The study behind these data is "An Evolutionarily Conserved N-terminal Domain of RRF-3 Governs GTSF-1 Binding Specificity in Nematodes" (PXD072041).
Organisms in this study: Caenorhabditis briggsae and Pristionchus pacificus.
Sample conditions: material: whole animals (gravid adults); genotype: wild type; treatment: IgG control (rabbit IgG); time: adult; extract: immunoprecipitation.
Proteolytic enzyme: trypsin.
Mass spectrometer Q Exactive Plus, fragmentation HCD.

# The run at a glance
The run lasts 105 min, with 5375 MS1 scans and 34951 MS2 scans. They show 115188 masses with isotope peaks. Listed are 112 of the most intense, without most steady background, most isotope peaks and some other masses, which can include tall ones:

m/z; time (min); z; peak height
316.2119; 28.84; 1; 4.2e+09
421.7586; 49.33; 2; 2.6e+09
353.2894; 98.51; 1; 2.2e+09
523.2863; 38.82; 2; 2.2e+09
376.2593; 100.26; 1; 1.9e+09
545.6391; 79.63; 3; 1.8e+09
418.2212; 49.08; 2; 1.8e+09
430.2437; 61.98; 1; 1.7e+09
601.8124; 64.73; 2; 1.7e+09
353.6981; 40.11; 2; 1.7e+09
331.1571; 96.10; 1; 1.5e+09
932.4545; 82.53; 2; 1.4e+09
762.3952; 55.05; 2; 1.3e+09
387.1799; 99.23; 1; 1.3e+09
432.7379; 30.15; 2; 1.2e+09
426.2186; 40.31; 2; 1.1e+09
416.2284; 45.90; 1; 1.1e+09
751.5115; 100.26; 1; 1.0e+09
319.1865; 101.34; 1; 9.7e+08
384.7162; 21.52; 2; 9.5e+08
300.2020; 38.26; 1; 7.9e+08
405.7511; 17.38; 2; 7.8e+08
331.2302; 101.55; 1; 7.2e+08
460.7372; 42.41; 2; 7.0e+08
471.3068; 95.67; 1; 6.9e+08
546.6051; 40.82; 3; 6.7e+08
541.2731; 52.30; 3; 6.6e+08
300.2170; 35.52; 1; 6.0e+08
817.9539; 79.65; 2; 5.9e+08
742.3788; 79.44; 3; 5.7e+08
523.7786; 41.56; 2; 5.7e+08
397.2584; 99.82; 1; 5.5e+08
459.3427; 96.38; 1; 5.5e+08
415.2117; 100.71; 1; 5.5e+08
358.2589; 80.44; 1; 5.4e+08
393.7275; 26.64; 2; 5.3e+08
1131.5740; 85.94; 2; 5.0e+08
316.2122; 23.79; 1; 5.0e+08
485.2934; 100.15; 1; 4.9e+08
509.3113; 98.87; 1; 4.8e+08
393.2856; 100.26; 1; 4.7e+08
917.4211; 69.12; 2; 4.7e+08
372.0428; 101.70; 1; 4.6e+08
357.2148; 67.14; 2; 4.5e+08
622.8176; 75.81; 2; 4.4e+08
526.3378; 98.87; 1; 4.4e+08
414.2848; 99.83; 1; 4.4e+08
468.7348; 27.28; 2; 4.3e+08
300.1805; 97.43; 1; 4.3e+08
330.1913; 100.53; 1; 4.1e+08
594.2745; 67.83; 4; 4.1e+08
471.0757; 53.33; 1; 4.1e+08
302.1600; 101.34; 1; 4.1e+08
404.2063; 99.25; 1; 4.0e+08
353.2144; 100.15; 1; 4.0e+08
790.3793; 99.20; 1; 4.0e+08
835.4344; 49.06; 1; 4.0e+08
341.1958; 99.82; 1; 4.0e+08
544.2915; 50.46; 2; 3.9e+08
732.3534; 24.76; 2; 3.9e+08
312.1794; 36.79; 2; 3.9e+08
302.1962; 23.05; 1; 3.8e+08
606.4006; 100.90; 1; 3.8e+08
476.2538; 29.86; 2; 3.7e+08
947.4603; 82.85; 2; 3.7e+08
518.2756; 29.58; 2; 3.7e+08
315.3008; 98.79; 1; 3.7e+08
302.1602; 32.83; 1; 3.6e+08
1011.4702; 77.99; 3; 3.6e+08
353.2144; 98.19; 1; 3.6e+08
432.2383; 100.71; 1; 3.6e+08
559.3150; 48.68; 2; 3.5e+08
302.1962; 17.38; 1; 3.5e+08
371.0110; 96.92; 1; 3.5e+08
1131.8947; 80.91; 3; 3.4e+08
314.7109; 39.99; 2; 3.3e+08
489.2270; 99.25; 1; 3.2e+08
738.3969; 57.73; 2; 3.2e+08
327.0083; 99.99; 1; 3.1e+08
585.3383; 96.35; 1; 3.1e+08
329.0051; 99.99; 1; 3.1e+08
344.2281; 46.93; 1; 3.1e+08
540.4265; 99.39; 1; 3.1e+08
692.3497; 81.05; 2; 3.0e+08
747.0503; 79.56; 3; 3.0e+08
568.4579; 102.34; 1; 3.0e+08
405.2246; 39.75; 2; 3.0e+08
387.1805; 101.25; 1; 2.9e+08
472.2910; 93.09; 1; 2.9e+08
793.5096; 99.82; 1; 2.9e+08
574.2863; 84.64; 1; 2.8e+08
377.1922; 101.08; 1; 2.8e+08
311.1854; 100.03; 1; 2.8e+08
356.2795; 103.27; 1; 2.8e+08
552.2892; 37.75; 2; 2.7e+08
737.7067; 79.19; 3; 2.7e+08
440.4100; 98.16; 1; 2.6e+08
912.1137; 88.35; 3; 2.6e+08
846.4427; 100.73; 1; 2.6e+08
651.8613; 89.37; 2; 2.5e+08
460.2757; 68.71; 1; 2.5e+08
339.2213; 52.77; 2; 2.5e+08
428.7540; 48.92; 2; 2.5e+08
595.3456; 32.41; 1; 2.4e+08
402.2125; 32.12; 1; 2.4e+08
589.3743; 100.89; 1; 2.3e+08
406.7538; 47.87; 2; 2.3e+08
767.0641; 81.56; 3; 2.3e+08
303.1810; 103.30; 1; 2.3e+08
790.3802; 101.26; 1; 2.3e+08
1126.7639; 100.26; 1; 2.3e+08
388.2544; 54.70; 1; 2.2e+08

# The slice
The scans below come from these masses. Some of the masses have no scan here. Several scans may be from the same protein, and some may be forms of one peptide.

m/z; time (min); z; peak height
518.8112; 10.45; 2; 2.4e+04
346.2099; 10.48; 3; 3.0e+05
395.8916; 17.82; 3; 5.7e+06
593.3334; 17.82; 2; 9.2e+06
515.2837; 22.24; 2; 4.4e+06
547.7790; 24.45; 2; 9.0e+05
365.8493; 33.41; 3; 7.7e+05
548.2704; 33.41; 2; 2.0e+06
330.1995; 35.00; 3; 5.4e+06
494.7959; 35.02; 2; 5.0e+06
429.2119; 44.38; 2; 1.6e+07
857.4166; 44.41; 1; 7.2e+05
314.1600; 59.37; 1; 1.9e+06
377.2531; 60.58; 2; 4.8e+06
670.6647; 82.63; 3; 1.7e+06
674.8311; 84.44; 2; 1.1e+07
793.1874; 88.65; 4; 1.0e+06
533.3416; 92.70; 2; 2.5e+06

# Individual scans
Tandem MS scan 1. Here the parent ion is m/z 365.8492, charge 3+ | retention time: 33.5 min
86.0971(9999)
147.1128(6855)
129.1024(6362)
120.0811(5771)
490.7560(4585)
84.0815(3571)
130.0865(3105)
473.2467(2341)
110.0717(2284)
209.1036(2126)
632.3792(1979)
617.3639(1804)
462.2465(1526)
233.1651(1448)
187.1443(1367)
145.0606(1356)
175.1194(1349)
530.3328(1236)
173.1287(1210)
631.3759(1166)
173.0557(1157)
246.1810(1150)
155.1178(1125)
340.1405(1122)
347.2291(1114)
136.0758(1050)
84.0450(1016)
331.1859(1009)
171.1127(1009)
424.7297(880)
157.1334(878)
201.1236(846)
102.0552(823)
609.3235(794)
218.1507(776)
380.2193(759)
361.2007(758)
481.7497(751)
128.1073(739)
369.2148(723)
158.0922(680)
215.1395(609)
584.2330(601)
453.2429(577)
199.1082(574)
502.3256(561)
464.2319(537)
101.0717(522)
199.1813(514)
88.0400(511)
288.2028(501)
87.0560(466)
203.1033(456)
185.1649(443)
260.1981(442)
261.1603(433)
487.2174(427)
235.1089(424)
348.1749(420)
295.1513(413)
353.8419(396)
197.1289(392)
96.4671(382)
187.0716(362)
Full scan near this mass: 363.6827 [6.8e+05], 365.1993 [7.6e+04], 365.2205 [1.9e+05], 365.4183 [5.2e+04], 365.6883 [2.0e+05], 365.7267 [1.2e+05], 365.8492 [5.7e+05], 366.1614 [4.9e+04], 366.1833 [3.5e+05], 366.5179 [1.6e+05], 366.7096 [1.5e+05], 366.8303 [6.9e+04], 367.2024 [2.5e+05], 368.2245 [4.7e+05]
Interpreted peaks: 147.11 -> y_1 +K; 246.18 -> y_2 +V; 347.23 -> y_3 +T; 609.32 -> y_5 +DF; 369.21 -> y_6++ +K; 462.25 -> y_8++ +GE; 490.76 -> y_9++ +G; 173.06 -> b_2 +N[Deamidated]G; 487.22 -> b_5 +GEK; 129.10 -> y_1-H2O; 130.09 -> y_1-NH3; 424.73 -> y_7-H2O++; 453.24 -> y_8-H2O++; 481.75 -> y_9-H2O++; 235.11 -> b_5-H2O++; 584.23 -> b_6-H2O; 88.04 -> a_1; 145.06 -> a_2; 84.05 -> imm. E-H2O; 84.08 -> imm. K-NH3; 102.06 -> imm. E; 120.08 -> imm. F
Possible identities:
- N[Deamidated]GGEKDFTVK (confidence 99%)

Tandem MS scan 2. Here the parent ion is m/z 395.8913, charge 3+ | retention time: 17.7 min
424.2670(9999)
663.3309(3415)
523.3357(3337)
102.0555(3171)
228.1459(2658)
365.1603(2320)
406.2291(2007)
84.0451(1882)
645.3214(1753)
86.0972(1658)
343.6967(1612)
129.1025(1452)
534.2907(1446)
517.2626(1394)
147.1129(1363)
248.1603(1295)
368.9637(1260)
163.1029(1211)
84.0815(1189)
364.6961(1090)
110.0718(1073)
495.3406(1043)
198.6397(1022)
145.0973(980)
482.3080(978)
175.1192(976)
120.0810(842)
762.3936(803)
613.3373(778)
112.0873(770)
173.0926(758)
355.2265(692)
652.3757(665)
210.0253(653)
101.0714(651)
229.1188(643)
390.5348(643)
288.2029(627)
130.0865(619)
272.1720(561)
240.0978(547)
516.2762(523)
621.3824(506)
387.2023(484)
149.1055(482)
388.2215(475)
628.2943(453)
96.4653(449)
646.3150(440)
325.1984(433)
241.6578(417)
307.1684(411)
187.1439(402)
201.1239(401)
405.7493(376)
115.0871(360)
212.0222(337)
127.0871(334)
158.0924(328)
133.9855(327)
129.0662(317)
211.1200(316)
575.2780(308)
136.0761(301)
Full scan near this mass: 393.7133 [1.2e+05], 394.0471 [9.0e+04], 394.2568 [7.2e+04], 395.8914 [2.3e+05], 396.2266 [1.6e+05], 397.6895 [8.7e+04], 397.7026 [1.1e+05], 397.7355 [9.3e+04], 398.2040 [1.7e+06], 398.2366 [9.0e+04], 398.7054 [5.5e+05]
Interpreted peaks: 147.11 -> y_1 +K; 248.16 -> y_2 +T; 406.23 -> y_4 +GT; 534.29 -> y_5 +Q; 663.33 -> y_6 +E; 762.39 -> y_7 +V; 228.15 -> b_2 +RA; 325.20 -> b_3 +P; 163.10 -> b_3++; 424.27 -> b_4 +V; 523.34 -> b_5 +V; 652.38 -> b_6 +E; 129.10 -> y_1-H2O; 130.09 -> y_1-NH3; 388.22 -> y_4-H2O; 516.28 -> y_5-H2O; 517.26 -> y_5-NH3; 645.32 -> y_6-H2O; 211.12 -> b_2-NH3; 495.34 -> a_5; 201.12 -> internal VE-CO; 229.12 -> internal VE; 84.05 -> imm. E-H2O; 84.08 -> imm. K-NH3; 101.07 -> imm. Q; 102.06 -> imm. E; 112.09 -> imm. R-NH3
Possible identities:
- RAPVVEQGTTK (confidence 99%)

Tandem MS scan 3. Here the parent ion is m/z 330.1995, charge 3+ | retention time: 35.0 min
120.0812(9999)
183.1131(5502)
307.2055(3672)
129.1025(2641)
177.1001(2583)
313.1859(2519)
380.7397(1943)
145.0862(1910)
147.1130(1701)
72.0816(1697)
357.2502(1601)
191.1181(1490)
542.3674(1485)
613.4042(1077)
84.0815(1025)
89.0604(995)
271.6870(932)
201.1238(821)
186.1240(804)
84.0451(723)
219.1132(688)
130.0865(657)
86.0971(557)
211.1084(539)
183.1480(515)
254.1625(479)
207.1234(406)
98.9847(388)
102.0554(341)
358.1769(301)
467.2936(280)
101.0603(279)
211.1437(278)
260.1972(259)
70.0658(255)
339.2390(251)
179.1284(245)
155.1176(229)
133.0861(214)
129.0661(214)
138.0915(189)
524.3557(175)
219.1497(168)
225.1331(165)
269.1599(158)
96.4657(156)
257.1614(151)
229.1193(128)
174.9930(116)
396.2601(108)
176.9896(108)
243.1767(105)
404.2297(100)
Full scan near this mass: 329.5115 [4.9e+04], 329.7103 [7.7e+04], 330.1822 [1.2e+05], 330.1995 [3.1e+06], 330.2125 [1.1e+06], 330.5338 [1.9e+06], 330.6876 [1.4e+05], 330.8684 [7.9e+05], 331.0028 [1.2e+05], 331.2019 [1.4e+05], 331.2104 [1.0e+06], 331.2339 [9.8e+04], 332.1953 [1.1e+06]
Interpreted peaks: 147.11 -> y_1 +K; 260.20 -> y_2 +I; 357.25 -> y_3 +P; 179.13 -> y_3++; 243.18 -> y_4++ +K; 542.37 -> y_5 +G; 271.69 -> y_5++; 613.40 -> y_6 +A; 307.21 -> y_6++; 380.74 -> y_7++ +F; 254.16 -> y_7+++; 229.12 -> b_2 +EV; 129.10 -> y_1-H2O; 130.09 -> y_1-NH3; 339.24 -> y_3-H2O; 211.11 -> b_2-H2O; 358.18 -> b_3-H2O; 102.06 -> a_1; 201.12 -> a_2; 129.07 -> internal AG; 183.15 -> internal PI-CO; 186.12 -> internal GK; 191.12 -> internal FA-CO; 211.14 -> internal PI; 219.11 -> internal FA; 257.16 -> internal AGK; 396.26 -> internal GKPI; 404.23 -> internal FAGK; 70.07 -> imm. P; 72.08 -> imm. V; 84.05 -> imm. E-H2O; 84.08 -> imm. K-NH3; 86.10 -> imm. L/I; 120.08 -> imm. F
Possible identities:
- EVFAGKPIK (confidence 99%)

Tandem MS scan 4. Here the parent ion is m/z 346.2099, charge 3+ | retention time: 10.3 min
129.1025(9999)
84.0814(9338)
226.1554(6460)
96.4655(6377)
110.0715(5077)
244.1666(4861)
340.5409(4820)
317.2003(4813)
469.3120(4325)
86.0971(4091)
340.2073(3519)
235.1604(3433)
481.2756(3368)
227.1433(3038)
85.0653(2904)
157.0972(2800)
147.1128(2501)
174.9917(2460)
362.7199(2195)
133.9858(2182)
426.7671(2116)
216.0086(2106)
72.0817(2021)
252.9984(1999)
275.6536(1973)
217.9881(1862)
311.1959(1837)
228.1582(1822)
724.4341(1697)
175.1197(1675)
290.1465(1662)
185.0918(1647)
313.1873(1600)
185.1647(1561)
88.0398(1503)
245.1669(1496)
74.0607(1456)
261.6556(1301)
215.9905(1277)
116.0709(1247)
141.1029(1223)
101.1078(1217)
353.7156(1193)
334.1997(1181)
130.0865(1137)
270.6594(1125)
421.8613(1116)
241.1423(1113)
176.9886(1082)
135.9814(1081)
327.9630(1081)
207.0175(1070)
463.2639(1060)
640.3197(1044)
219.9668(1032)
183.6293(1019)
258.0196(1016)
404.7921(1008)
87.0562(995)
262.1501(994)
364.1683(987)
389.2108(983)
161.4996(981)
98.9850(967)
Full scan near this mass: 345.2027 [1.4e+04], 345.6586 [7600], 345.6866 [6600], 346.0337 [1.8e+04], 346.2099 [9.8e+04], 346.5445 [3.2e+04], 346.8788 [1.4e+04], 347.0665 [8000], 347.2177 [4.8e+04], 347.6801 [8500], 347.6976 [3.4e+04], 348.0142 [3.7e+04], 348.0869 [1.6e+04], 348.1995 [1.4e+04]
Interpreted peaks: 147.11 -> y_1 +K; 74.06 -> y_1++; 244.17 -> y_2 +P; 469.31 -> y_4 +PK; 235.16 -> y_4++; 724.43 -> y_7 +PAS; 362.72 -> y_7++; 426.77 -> y_8++ +K; 317.20 -> y_9+++ +P; 185.09 -> b_2 +SP; 313.19 -> b_3 +K; 157.10 -> b_3++; 481.28 -> b_5 +PA; 241.14 -> b_5++; 129.10 -> y_1-H2O; 130.09 -> y_1-NH3; 226.16 -> y_2-H2O; 353.72 -> y_7-H2O++; 463.26 -> b_5-H2O; 275.65 -> b_6-H2O++; 340.21 -> parent-H2O+++; 84.08 -> imm. K-NH3; 101.11 -> imm. K
Possible identities:
- SPKPASPKPK (confidence 99%)

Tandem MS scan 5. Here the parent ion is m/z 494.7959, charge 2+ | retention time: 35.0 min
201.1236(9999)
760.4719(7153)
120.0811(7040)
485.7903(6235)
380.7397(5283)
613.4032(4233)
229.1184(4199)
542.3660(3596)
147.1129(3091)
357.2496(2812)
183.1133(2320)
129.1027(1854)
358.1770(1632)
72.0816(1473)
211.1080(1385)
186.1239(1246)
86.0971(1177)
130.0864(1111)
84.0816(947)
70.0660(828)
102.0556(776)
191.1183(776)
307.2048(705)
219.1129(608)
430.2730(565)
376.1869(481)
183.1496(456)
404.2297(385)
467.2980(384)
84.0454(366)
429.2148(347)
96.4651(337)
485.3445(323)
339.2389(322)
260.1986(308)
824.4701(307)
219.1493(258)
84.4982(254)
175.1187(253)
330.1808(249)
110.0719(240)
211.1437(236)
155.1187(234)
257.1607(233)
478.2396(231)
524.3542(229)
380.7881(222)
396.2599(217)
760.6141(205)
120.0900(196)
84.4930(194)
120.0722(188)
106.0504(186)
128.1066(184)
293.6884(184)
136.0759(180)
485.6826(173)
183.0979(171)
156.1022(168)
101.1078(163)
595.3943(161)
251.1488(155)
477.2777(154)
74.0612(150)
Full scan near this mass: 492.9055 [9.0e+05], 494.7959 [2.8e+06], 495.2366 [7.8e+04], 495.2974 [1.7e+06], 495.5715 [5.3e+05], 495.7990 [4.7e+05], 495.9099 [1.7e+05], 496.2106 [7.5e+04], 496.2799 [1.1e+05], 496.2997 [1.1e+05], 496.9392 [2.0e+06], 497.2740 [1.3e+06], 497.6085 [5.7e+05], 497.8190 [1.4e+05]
Same neutral mass as scan 3, at another charge and at about the same time. Shared peaks include that scan's b_2, y_1, y_2, y_3, y_5, y_6, y_6++ and y_7++.
Interpreted peaks: 147.11 -> y_1 +K; 260.20 -> y_2 +I; 357.25 -> y_3 +P; 485.34 -> y_4 +K; 542.37 -> y_5 +G; 613.40 -> y_6 +A; 307.20 -> y_6++; 760.47 -> y_7 +F; 380.74 -> y_7++; 430.27 -> y_8++ +V; 229.12 -> b_2 +EV; 376.19 -> b_3 +F; 129.10 -> y_1-H2O; 130.09 -> y_1-NH3; 339.24 -> y_3-H2O; 211.11 -> b_2-H2O; 358.18 -> b_3-H2O; 429.21 -> b_4-H2O; 824.47 -> b_8-H2O; 102.06 -> a_1; 201.12 -> a_2; 485.79 -> parent-H2O++; 183.15 -> internal PI-CO; 186.12 -> internal GK; 191.12 -> internal FA-CO; 211.14 -> internal PI; 219.11 -> internal FA; 257.16 -> internal AGK; 396.26 -> internal GKPI; 404.23 -> internal FAGK; 70.07 -> imm. P; 72.08 -> imm. V; 84.05 -> imm. E-H2O; 84.08 -> imm. K-NH3; 86.10 -> imm. L/I; 101.11 -> imm. K; 120.08 -> imm. F
Possible identities:
- EVFAGKPIK (confidence 99%)

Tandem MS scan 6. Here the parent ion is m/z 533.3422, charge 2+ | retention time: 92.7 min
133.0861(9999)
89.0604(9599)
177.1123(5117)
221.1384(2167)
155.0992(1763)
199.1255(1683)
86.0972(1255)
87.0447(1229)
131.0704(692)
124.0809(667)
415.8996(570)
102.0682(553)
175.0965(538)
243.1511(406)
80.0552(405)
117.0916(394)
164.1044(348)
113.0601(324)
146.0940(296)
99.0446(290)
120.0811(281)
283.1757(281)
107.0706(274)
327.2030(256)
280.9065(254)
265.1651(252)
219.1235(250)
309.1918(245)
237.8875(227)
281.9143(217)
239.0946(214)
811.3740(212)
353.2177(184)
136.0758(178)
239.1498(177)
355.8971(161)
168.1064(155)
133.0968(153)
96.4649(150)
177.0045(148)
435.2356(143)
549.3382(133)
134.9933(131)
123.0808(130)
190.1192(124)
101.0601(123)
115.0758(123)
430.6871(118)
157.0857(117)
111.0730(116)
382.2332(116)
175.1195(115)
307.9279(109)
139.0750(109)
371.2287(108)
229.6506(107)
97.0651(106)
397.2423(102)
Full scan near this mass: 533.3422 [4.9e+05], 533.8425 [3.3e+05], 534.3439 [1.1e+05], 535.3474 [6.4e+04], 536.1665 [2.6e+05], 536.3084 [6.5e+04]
Interpreted peaks: no ion series assigned
Possible identities: none found

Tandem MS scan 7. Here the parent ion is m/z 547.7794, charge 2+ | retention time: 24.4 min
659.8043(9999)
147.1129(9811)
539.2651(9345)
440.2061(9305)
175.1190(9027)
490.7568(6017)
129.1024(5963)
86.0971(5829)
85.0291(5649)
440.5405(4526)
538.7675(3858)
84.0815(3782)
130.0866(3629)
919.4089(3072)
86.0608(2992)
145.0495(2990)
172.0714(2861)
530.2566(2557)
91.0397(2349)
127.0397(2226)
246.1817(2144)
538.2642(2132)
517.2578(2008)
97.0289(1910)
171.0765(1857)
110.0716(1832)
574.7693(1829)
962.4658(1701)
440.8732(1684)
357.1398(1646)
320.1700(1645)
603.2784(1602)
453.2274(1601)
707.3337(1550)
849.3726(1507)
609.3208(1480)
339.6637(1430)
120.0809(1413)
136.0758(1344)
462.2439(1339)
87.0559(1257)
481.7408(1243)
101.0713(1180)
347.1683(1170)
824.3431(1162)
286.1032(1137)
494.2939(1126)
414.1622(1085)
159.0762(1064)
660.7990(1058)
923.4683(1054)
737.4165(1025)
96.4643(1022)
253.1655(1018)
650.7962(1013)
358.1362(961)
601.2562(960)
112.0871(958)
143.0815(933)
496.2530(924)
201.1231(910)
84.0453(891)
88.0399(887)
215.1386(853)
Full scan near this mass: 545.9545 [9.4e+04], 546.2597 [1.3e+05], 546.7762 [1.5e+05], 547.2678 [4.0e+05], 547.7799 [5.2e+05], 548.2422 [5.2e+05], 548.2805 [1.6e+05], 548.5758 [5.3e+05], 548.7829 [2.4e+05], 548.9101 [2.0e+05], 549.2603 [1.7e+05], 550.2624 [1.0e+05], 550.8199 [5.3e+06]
Compared with scan 1, the neutral mass is about 0.98 Da lighter. Shared peaks include that scan's y_1, y_2, y_5, y_8++ and y_9++. Moved by the same mass: scan 1's b_2 to 172.07.
Interpreted peaks: 147.11 -> y_1 +K; 246.18 -> y_2 +V; 494.29 -> y_4 +FT; 609.32 -> y_5 +D; 737.42 -> y_6 +K; 923.47 -> y_8 +GE; 462.24 -> y_8++; 490.76 -> y_9++ +G; 172.07 -> b_2 +NG; 358.14 -> b_4 +GE; 601.26 -> b_6 +KD; 849.37 -> b_8 +FT; 129.10 -> y_1-H2O; 130.09 -> y_1-NH3; 87.06 -> a_1; 538.77 -> parent-H2O++; 539.27 -> parent-NH3++; 84.05 -> imm. E-H2O; 84.08 -> imm. K-NH3; 88.04 -> imm. D; 120.08 -> imm. F
Possible identities:
- NGGEKDFTVK (confidence 99%)

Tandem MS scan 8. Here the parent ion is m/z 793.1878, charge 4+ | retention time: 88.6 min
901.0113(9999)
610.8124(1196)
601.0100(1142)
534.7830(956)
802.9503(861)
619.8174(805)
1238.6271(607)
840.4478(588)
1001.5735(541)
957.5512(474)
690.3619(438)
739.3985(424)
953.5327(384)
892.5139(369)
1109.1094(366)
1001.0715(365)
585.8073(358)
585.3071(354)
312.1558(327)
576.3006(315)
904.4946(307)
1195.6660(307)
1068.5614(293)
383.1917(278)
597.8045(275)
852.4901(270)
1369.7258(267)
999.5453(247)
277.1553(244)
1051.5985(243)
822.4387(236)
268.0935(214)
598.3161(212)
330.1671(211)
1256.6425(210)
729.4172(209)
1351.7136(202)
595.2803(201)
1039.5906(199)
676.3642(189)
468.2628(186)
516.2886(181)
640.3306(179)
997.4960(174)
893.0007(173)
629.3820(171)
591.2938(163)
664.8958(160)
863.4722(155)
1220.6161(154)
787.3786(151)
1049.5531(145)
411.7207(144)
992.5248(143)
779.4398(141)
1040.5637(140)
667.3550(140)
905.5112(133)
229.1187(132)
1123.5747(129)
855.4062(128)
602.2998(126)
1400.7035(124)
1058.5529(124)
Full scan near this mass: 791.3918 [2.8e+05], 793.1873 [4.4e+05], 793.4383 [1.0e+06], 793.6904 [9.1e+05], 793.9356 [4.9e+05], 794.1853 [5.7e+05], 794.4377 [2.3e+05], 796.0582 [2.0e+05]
Interpreted peaks: 664.90 -> y_12++; 729.42 -> y_13++ +E; 802.95 -> y_14++ +F; 852.49 -> y_15++ +V; 901.01 -> y_16++ +P; 601.01 -> y_16+++; 957.55 -> y_17++ +I; 1001.07 -> y_18++ +S; 1051.60 -> y_19++ +T; 1109.11 -> y_20++ +D; 640.33 -> b_6; 739.40 -> b_7 +V; 840.45 -> b_8 +T; 953.53 -> b_9 +L; 1068.56 -> b_10 +D; 534.78 -> b_10++; 585.31 -> b_11++ +T; 1256.64 -> b_12 +S; 1369.73 -> b_13 +I; 312.16 -> b_6-NH3++; 822.44 -> b_8-H2O; 411.72 -> b_8-H2O++; 468.26 -> b_9-H2O++; 576.30 -> b_11-H2O++; 1238.63 -> b_12-H2O; 619.82 -> b_12-H2O++; 1351.71 -> b_13-H2O; 676.36 -> b_13-H2O++; 1040.56 -> a_10; 229.12 -> internal EV; 330.17 -> internal EVT; 585.81 -> b_11++ M+1; 1001.57 -> y_18++ M+1
Possible identities:
- VGPKEEVTLDTSIPVFEQFSGRPLGLVVR (confidence 90%)

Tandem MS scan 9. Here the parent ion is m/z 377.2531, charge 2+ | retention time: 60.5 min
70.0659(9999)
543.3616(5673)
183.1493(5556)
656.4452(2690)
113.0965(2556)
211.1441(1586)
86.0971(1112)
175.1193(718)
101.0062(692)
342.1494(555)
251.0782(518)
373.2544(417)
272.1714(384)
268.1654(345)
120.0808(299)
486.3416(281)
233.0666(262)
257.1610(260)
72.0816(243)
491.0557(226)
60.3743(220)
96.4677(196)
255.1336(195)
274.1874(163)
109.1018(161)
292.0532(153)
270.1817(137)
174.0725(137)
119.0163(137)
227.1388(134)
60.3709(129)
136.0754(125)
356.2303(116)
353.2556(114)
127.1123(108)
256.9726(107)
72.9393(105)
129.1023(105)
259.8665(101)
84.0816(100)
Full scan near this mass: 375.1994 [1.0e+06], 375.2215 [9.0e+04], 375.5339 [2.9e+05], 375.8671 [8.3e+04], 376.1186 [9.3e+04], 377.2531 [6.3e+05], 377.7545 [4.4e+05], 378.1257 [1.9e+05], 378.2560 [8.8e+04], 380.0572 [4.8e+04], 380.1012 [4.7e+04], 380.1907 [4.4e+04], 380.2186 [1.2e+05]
Interpreted peaks: 175.12 -> y_1 +R; 274.19 -> y_2 +V; 373.25 -> y_3 +V; 486.34 -> y_4 +L; 543.36 -> y_5 +G; 656.45 -> y_6 +L; 211.14 -> b_2 +PL; 268.17 -> b_3 +G; 257.16 -> y_2-NH3; 356.23 -> y_3-NH3; 183.15 -> a_2; 270.18 -> internal GLV; 70.07 -> imm. P; 72.08 -> imm. V; 86.10 -> imm. L/I
Possible identities:
- PLGLVVR (confidence 99%)

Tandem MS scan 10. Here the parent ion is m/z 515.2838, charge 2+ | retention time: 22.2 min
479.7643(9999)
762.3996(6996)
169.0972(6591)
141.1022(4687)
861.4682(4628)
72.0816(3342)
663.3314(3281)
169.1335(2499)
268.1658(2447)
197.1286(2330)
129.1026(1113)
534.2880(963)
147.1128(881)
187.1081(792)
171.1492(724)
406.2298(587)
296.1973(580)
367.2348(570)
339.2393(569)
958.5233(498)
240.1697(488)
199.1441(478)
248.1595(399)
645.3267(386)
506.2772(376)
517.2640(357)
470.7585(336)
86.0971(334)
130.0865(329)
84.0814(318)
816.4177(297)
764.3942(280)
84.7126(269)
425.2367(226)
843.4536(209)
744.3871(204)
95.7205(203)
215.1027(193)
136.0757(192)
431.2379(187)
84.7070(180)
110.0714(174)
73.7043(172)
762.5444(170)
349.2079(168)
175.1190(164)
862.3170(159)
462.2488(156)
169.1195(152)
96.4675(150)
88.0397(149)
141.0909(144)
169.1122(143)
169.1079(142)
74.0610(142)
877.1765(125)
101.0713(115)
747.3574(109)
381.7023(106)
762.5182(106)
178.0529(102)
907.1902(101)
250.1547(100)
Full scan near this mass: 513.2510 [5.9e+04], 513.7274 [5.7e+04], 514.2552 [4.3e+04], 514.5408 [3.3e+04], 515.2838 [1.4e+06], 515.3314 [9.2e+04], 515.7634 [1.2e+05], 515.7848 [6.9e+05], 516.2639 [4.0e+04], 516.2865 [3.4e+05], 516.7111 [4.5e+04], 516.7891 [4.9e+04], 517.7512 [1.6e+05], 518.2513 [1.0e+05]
Against scan 2, the neutral mass is about 156.10 Da lighter. Shared peaks include that scan's y_1, y_2, y_4, y_5, y_6 and y_7. Moved by the same mass: scan 2's b_3 to 169.10 (b_2 here), b_4 to 268.17 (b_3 here), b_5 to 367.23 (b_4 here).
Interpreted peaks: 147.11 -> y_1 +K; 248.16 -> y_2 +T; 349.21 -> y_3 +T; 406.23 -> y_4 +G; 534.29 -> y_5 +Q; 663.33 -> y_6 +E; 762.40 -> y_7 +V; 381.70 -> y_7++; 861.47 -> y_8 +V; 431.24 -> y_8++; 958.52 -> y_9 +P; 479.76 -> y_9++; 169.10 -> b_2 +AP; 268.17 -> b_3 +V; 367.23 -> b_4 +V; 129.10 -> y_1-H2O; 130.09 -> y_1-NH3; 517.26 -> y_5-NH3; 645.33 -> y_6-H2O; 744.39 -> y_7-H2O; 843.45 -> y_8-H2O; 470.76 -> y_9-H2O++; 250.15 -> b_3-H2O; 764.39 -> b_8-H2O; 141.10 -> a_2; 240.17 -> a_3; 339.24 -> a_4; 506.28 -> parent-H2O++; 169.13 -> internal PV-CO; 171.15 -> internal VV-CO; 197.13 -> internal PV; 199.14 -> internal VV; 296.20 -> internal PVV; 425.24 -> internal PVVE; 72.08 -> imm. V; 74.06 -> imm. T; 84.08 -> imm. K-NH3; 101.07 -> imm. Q
Possible identities:
- APVVEQGTTK (confidence 99%)

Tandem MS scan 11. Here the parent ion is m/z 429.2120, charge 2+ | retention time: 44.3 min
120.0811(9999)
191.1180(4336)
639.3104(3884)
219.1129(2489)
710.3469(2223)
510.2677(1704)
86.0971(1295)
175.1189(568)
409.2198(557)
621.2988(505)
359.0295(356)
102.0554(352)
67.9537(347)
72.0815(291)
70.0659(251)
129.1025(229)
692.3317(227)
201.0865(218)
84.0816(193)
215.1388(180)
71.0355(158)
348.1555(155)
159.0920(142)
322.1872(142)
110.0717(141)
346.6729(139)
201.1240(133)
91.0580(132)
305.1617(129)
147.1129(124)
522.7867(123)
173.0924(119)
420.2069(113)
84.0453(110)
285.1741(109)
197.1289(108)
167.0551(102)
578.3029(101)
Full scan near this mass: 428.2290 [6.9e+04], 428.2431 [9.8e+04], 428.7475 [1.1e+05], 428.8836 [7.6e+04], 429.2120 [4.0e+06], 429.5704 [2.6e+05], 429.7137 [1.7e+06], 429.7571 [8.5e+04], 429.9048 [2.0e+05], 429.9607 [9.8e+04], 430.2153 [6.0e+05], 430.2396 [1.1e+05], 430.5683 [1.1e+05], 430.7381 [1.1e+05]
Interpreted peaks: 175.12 -> y_1 +R; 322.19 -> y_2 +F; 409.22 -> y_3 +S; 510.27 -> y_4 +T; 639.31 -> y_5 +E; 710.35 -> y_6 +A; 219.11 -> b_2 +FA; 348.16 -> b_3 +E; 305.16 -> y_2-NH3; 621.30 -> y_5-H2O; 692.33 -> y_6-H2O; 346.67 -> y_6-H2O++; 191.12 -> a_2; 420.21 -> parent-H2O++; 173.09 -> internal AE-CO; 201.09 -> internal AE; 84.05 -> imm. E-H2O; 102.06 -> imm. E; 120.08 -> imm. F
Possible identities:
- FAETSFR (confidence 99%)

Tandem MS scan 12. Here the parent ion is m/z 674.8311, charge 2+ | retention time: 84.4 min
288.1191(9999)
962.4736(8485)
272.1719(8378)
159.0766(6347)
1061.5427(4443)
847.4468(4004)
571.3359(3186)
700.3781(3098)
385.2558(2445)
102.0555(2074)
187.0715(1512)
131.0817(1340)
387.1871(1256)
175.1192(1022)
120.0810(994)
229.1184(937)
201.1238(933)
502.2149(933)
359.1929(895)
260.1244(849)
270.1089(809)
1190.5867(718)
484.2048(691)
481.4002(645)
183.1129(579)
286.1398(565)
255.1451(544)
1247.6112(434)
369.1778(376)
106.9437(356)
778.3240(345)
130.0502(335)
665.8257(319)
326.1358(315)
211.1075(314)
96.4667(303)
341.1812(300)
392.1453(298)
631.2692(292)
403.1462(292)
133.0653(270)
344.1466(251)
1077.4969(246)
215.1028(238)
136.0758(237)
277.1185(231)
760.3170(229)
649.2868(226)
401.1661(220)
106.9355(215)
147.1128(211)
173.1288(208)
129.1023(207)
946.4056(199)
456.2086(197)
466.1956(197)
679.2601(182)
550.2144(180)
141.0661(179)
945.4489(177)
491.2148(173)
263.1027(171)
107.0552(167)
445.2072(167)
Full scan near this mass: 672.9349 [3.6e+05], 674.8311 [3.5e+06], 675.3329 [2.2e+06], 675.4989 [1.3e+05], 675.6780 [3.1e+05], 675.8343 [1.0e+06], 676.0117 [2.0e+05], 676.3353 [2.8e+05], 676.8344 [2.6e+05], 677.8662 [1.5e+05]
Interpreted peaks: 175.12 -> y_1 +R; 272.17 -> y_2 +P; 385.26 -> y_3 +I; 571.34 -> y_4 +W; 700.38 -> y_5 +E; 847.45 -> y_6 +F; 962.47 -> y_7 +D; 1061.54 -> y_8 +V; 1190.59 -> y_9 +E; 1247.61 -> y_10 +G; 159.08 -> b_2 +TG; 288.12 -> b_3 +E; 387.19 -> b_4 +V; 502.21 -> b_5 +D; 649.29 -> b_6 +F; 778.32 -> b_7 +E; 1077.50 -> b_9 +WI; 255.15 -> y_2-NH3; 945.45 -> y_7-NH3; 141.07 -> b_2-H2O; 270.11 -> b_3-H2O; 369.18 -> b_4-H2O; 484.20 -> b_5-H2O; 631.27 -> b_6-H2O; 760.32 -> b_7-H2O; 131.08 -> a_2; 260.12 -> a_3; 359.19 -> a_4; 665.83 -> parent-H2O++; 187.07 -> internal GE; 201.12 -> internal EV-CO; 211.11 -> internal EV-H2O; 215.10 -> internal VD; 229.12 -> internal EV; 263.10 -> internal DF; 277.12 -> internal FE; 286.14 -> internal GEV; 326.14 -> internal EVD-H2O; 344.15 -> internal EVD; 392.15 -> internal DFE; 401.17 -> internal GEVD; 491.21 -> internal EVDF; 102.06 -> imm. E; 120.08 -> imm. F
Possible identities:
- TGEVDFEWIPR (confidence 99%)

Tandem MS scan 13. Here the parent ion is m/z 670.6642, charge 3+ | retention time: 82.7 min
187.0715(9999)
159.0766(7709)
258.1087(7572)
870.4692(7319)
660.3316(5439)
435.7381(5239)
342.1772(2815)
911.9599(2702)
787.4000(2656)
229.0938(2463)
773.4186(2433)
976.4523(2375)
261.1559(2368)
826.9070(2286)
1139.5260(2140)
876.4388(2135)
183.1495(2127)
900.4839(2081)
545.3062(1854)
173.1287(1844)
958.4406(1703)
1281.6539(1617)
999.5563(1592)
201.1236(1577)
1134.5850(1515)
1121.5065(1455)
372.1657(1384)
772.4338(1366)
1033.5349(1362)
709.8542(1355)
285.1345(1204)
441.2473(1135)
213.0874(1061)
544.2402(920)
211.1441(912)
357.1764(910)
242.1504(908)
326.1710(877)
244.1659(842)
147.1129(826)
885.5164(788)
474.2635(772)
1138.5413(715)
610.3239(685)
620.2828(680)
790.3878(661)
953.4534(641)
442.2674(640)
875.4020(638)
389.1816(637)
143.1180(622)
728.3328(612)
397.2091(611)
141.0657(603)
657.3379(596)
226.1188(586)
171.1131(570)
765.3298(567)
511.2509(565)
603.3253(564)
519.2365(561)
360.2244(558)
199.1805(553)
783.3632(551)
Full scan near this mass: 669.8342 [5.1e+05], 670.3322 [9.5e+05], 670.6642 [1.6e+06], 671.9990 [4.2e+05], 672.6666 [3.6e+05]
Interpreted peaks: 147.11 -> y_1 +K; 261.16 -> y_2 +N; 360.22 -> y_3 +V; 474.26 -> y_4 +N; 545.31 -> y_5 +A; 660.33 -> y_6 +D; 773.42 -> y_7 +I; 870.47 -> y_8 +P; 435.74 -> y_8++; 1033.53 -> y_9 +Y; 1134.59 -> y_10 +T; 1281.65 -> y_11 +F; 709.85 -> y_12++ +H; 826.91 -> y_14++ +SF; 876.44 -> y_15++ +V; 911.96 -> y_16++ +A; 187.07 -> b_2 +DA; 258.11 -> b_3 +A; 357.18 -> b_4 +V; 728.33 -> b_7 +SFH; 875.40 -> b_8 +F; 976.45 -> b_9 +T; 1139.53 -> b_10 +Y; 958.44 -> b_9-H2O; 1121.51 -> b_10-H2O; 159.08 -> a_2; 143.12 -> internal AV-CO; 171.11 -> internal AV; 183.15 -> internal PI-CO; 211.14 -> internal PI; 242.15 -> internal AAV; 285.13 -> internal FH; 326.17 -> internal PID; 372.17 -> internal SFH; 397.21 -> internal PIDA; 511.25 -> internal PIDAN; 519.24 -> internal SFHF; 610.32 -> internal PIDANV
Possible identities:
- DAAVSFHFTYPIDANVNK isolated at M+1 (confidence 99%)

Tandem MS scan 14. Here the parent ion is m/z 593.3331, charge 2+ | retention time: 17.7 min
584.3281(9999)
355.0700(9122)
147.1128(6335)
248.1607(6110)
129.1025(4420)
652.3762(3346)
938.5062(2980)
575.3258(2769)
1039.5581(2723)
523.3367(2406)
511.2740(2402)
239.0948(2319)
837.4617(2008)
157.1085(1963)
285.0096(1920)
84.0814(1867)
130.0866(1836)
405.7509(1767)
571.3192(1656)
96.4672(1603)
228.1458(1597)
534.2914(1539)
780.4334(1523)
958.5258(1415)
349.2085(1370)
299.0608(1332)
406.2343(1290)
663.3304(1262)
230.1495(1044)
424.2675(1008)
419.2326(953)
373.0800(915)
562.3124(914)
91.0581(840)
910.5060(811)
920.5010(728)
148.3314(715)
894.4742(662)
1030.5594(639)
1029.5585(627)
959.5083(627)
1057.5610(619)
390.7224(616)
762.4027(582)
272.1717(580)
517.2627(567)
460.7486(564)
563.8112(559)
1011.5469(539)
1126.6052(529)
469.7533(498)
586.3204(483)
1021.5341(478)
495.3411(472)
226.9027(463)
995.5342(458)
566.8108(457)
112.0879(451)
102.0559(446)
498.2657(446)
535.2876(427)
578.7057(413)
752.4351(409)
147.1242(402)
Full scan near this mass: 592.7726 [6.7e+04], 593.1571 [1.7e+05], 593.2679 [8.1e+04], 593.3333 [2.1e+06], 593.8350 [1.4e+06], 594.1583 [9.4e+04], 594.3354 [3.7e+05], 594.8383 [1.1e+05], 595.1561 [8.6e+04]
The same neutral mass as scan 2, in a different charge state and at about the same time. The peaks in common include scan 2's b_5, b_6, y_1, y_2, y_4, y_5, y_6 and y_7.
Interpreted peaks: 147.11 -> y_1 +K; 248.16 -> y_2 +T; 349.21 -> y_3 +T; 406.23 -> y_4 +G; 534.29 -> y_5 +Q; 663.33 -> y_6 +E; 762.40 -> y_7 +V; 958.53 -> y_9 +PV; 1029.56 -> y_10 +A; 228.15 -> b_2 +RA; 424.27 -> b_4 +PV; 523.34 -> b_5 +V; 652.38 -> b_6 +E; 780.43 -> b_7 +Q; 390.72 -> b_7++; 837.46 -> b_8 +G; 419.23 -> b_8++; 938.51 -> b_9 +T; 469.75 -> b_9++; 1039.56 -> b_10 +T; 129.10 -> y_1-H2O; 130.09 -> y_1-NH3; 230.15 -> y_2-H2O; 517.26 -> y_5-NH3; 1011.55 -> y_10-H2O; 920.50 -> b_9-H2O; 460.75 -> b_9-H2O++; 1021.53 -> b_10-H2O; 511.27 -> b_10-H2O++; 495.34 -> a_5; 910.51 -> a_9; 584.33 -> parent-H2O++; 84.08 -> imm. K-NH3; 102.06 -> imm. E; 112.09 -> imm. R-NH3; 1030.56 -> y_10 M+1
Possible identities:
- RAPVVEQGTTK (confidence 99%)

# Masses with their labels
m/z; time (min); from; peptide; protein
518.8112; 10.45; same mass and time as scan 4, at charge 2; SPKPASPKPK; Translocon-associated protein subunit alpha (A0A2A6CC55)
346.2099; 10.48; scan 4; SPKPASPKPK; Translocon-associated protein subunit alpha (A0A2A6CC55)
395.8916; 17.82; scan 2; RAPVVEQGTTK; Translocon-associated protein subunit alpha (A0A2A6CC55)
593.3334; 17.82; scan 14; RAPVVEQGTTK; Translocon-associated protein subunit alpha (A0A2A6CC55)
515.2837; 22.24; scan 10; APVVEQGTTK; Translocon-associated protein subunit alpha (A0A2A6CC55)
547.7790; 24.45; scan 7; NGGEKDFTVK; Translocon-associated protein subunit alpha (A0A2A6CC55)
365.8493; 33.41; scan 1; N[Deamidated]GGEKDFTVK; Translocon-associated protein subunit alpha (A0A2A6CC55)
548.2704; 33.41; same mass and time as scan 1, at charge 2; N[Deamidated]GGEKDFTVK; Translocon-associated protein subunit alpha (A0A2A6CC55)
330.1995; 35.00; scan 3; EVFAGKPIK; Translocon-associated protein subunit alpha (A0A2A6CC55)
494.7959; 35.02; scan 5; EVFAGKPIK; Translocon-associated protein subunit alpha (A0A2A6CC55)
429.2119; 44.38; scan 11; FAETSFR; Translocon-associated protein subunit alpha (A0A2A6CC55)
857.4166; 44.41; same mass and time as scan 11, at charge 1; FAETSFR; Translocon-associated protein subunit alpha (A0A2A6CC55)
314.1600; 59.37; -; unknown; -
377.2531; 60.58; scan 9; PLGLVVR; Translocon-associated protein subunit alpha (A0A2A6CC55)
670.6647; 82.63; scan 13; DAAVSFHFTYPIDANVNK isolated at M+1; Translocon-associated protein subunit alpha (A0A2A6CC55)
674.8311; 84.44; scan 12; TGEVDFEWIPR; Translocon-associated protein subunit alpha (A0A2A6CC55)
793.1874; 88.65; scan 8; VGPKEEVTLDTSIPVFEQFSGRPLGLVVR; Translocon-associated protein subunit alpha (A0A2A6CC55)
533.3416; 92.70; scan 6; unknown; -

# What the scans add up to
- Scans 1, 2, 3, 4, 5, 7, 8, 9, 10, 11, 12, 13 and 14: 10 peptides of Translocon-associated protein subunit alpha (WBGene00204471, A0A2A6CC55, Pristionchus pacificus). These scans cover residues 42-68, 75-91, 112-140, 207-228 and 236-245 of its 251 residues.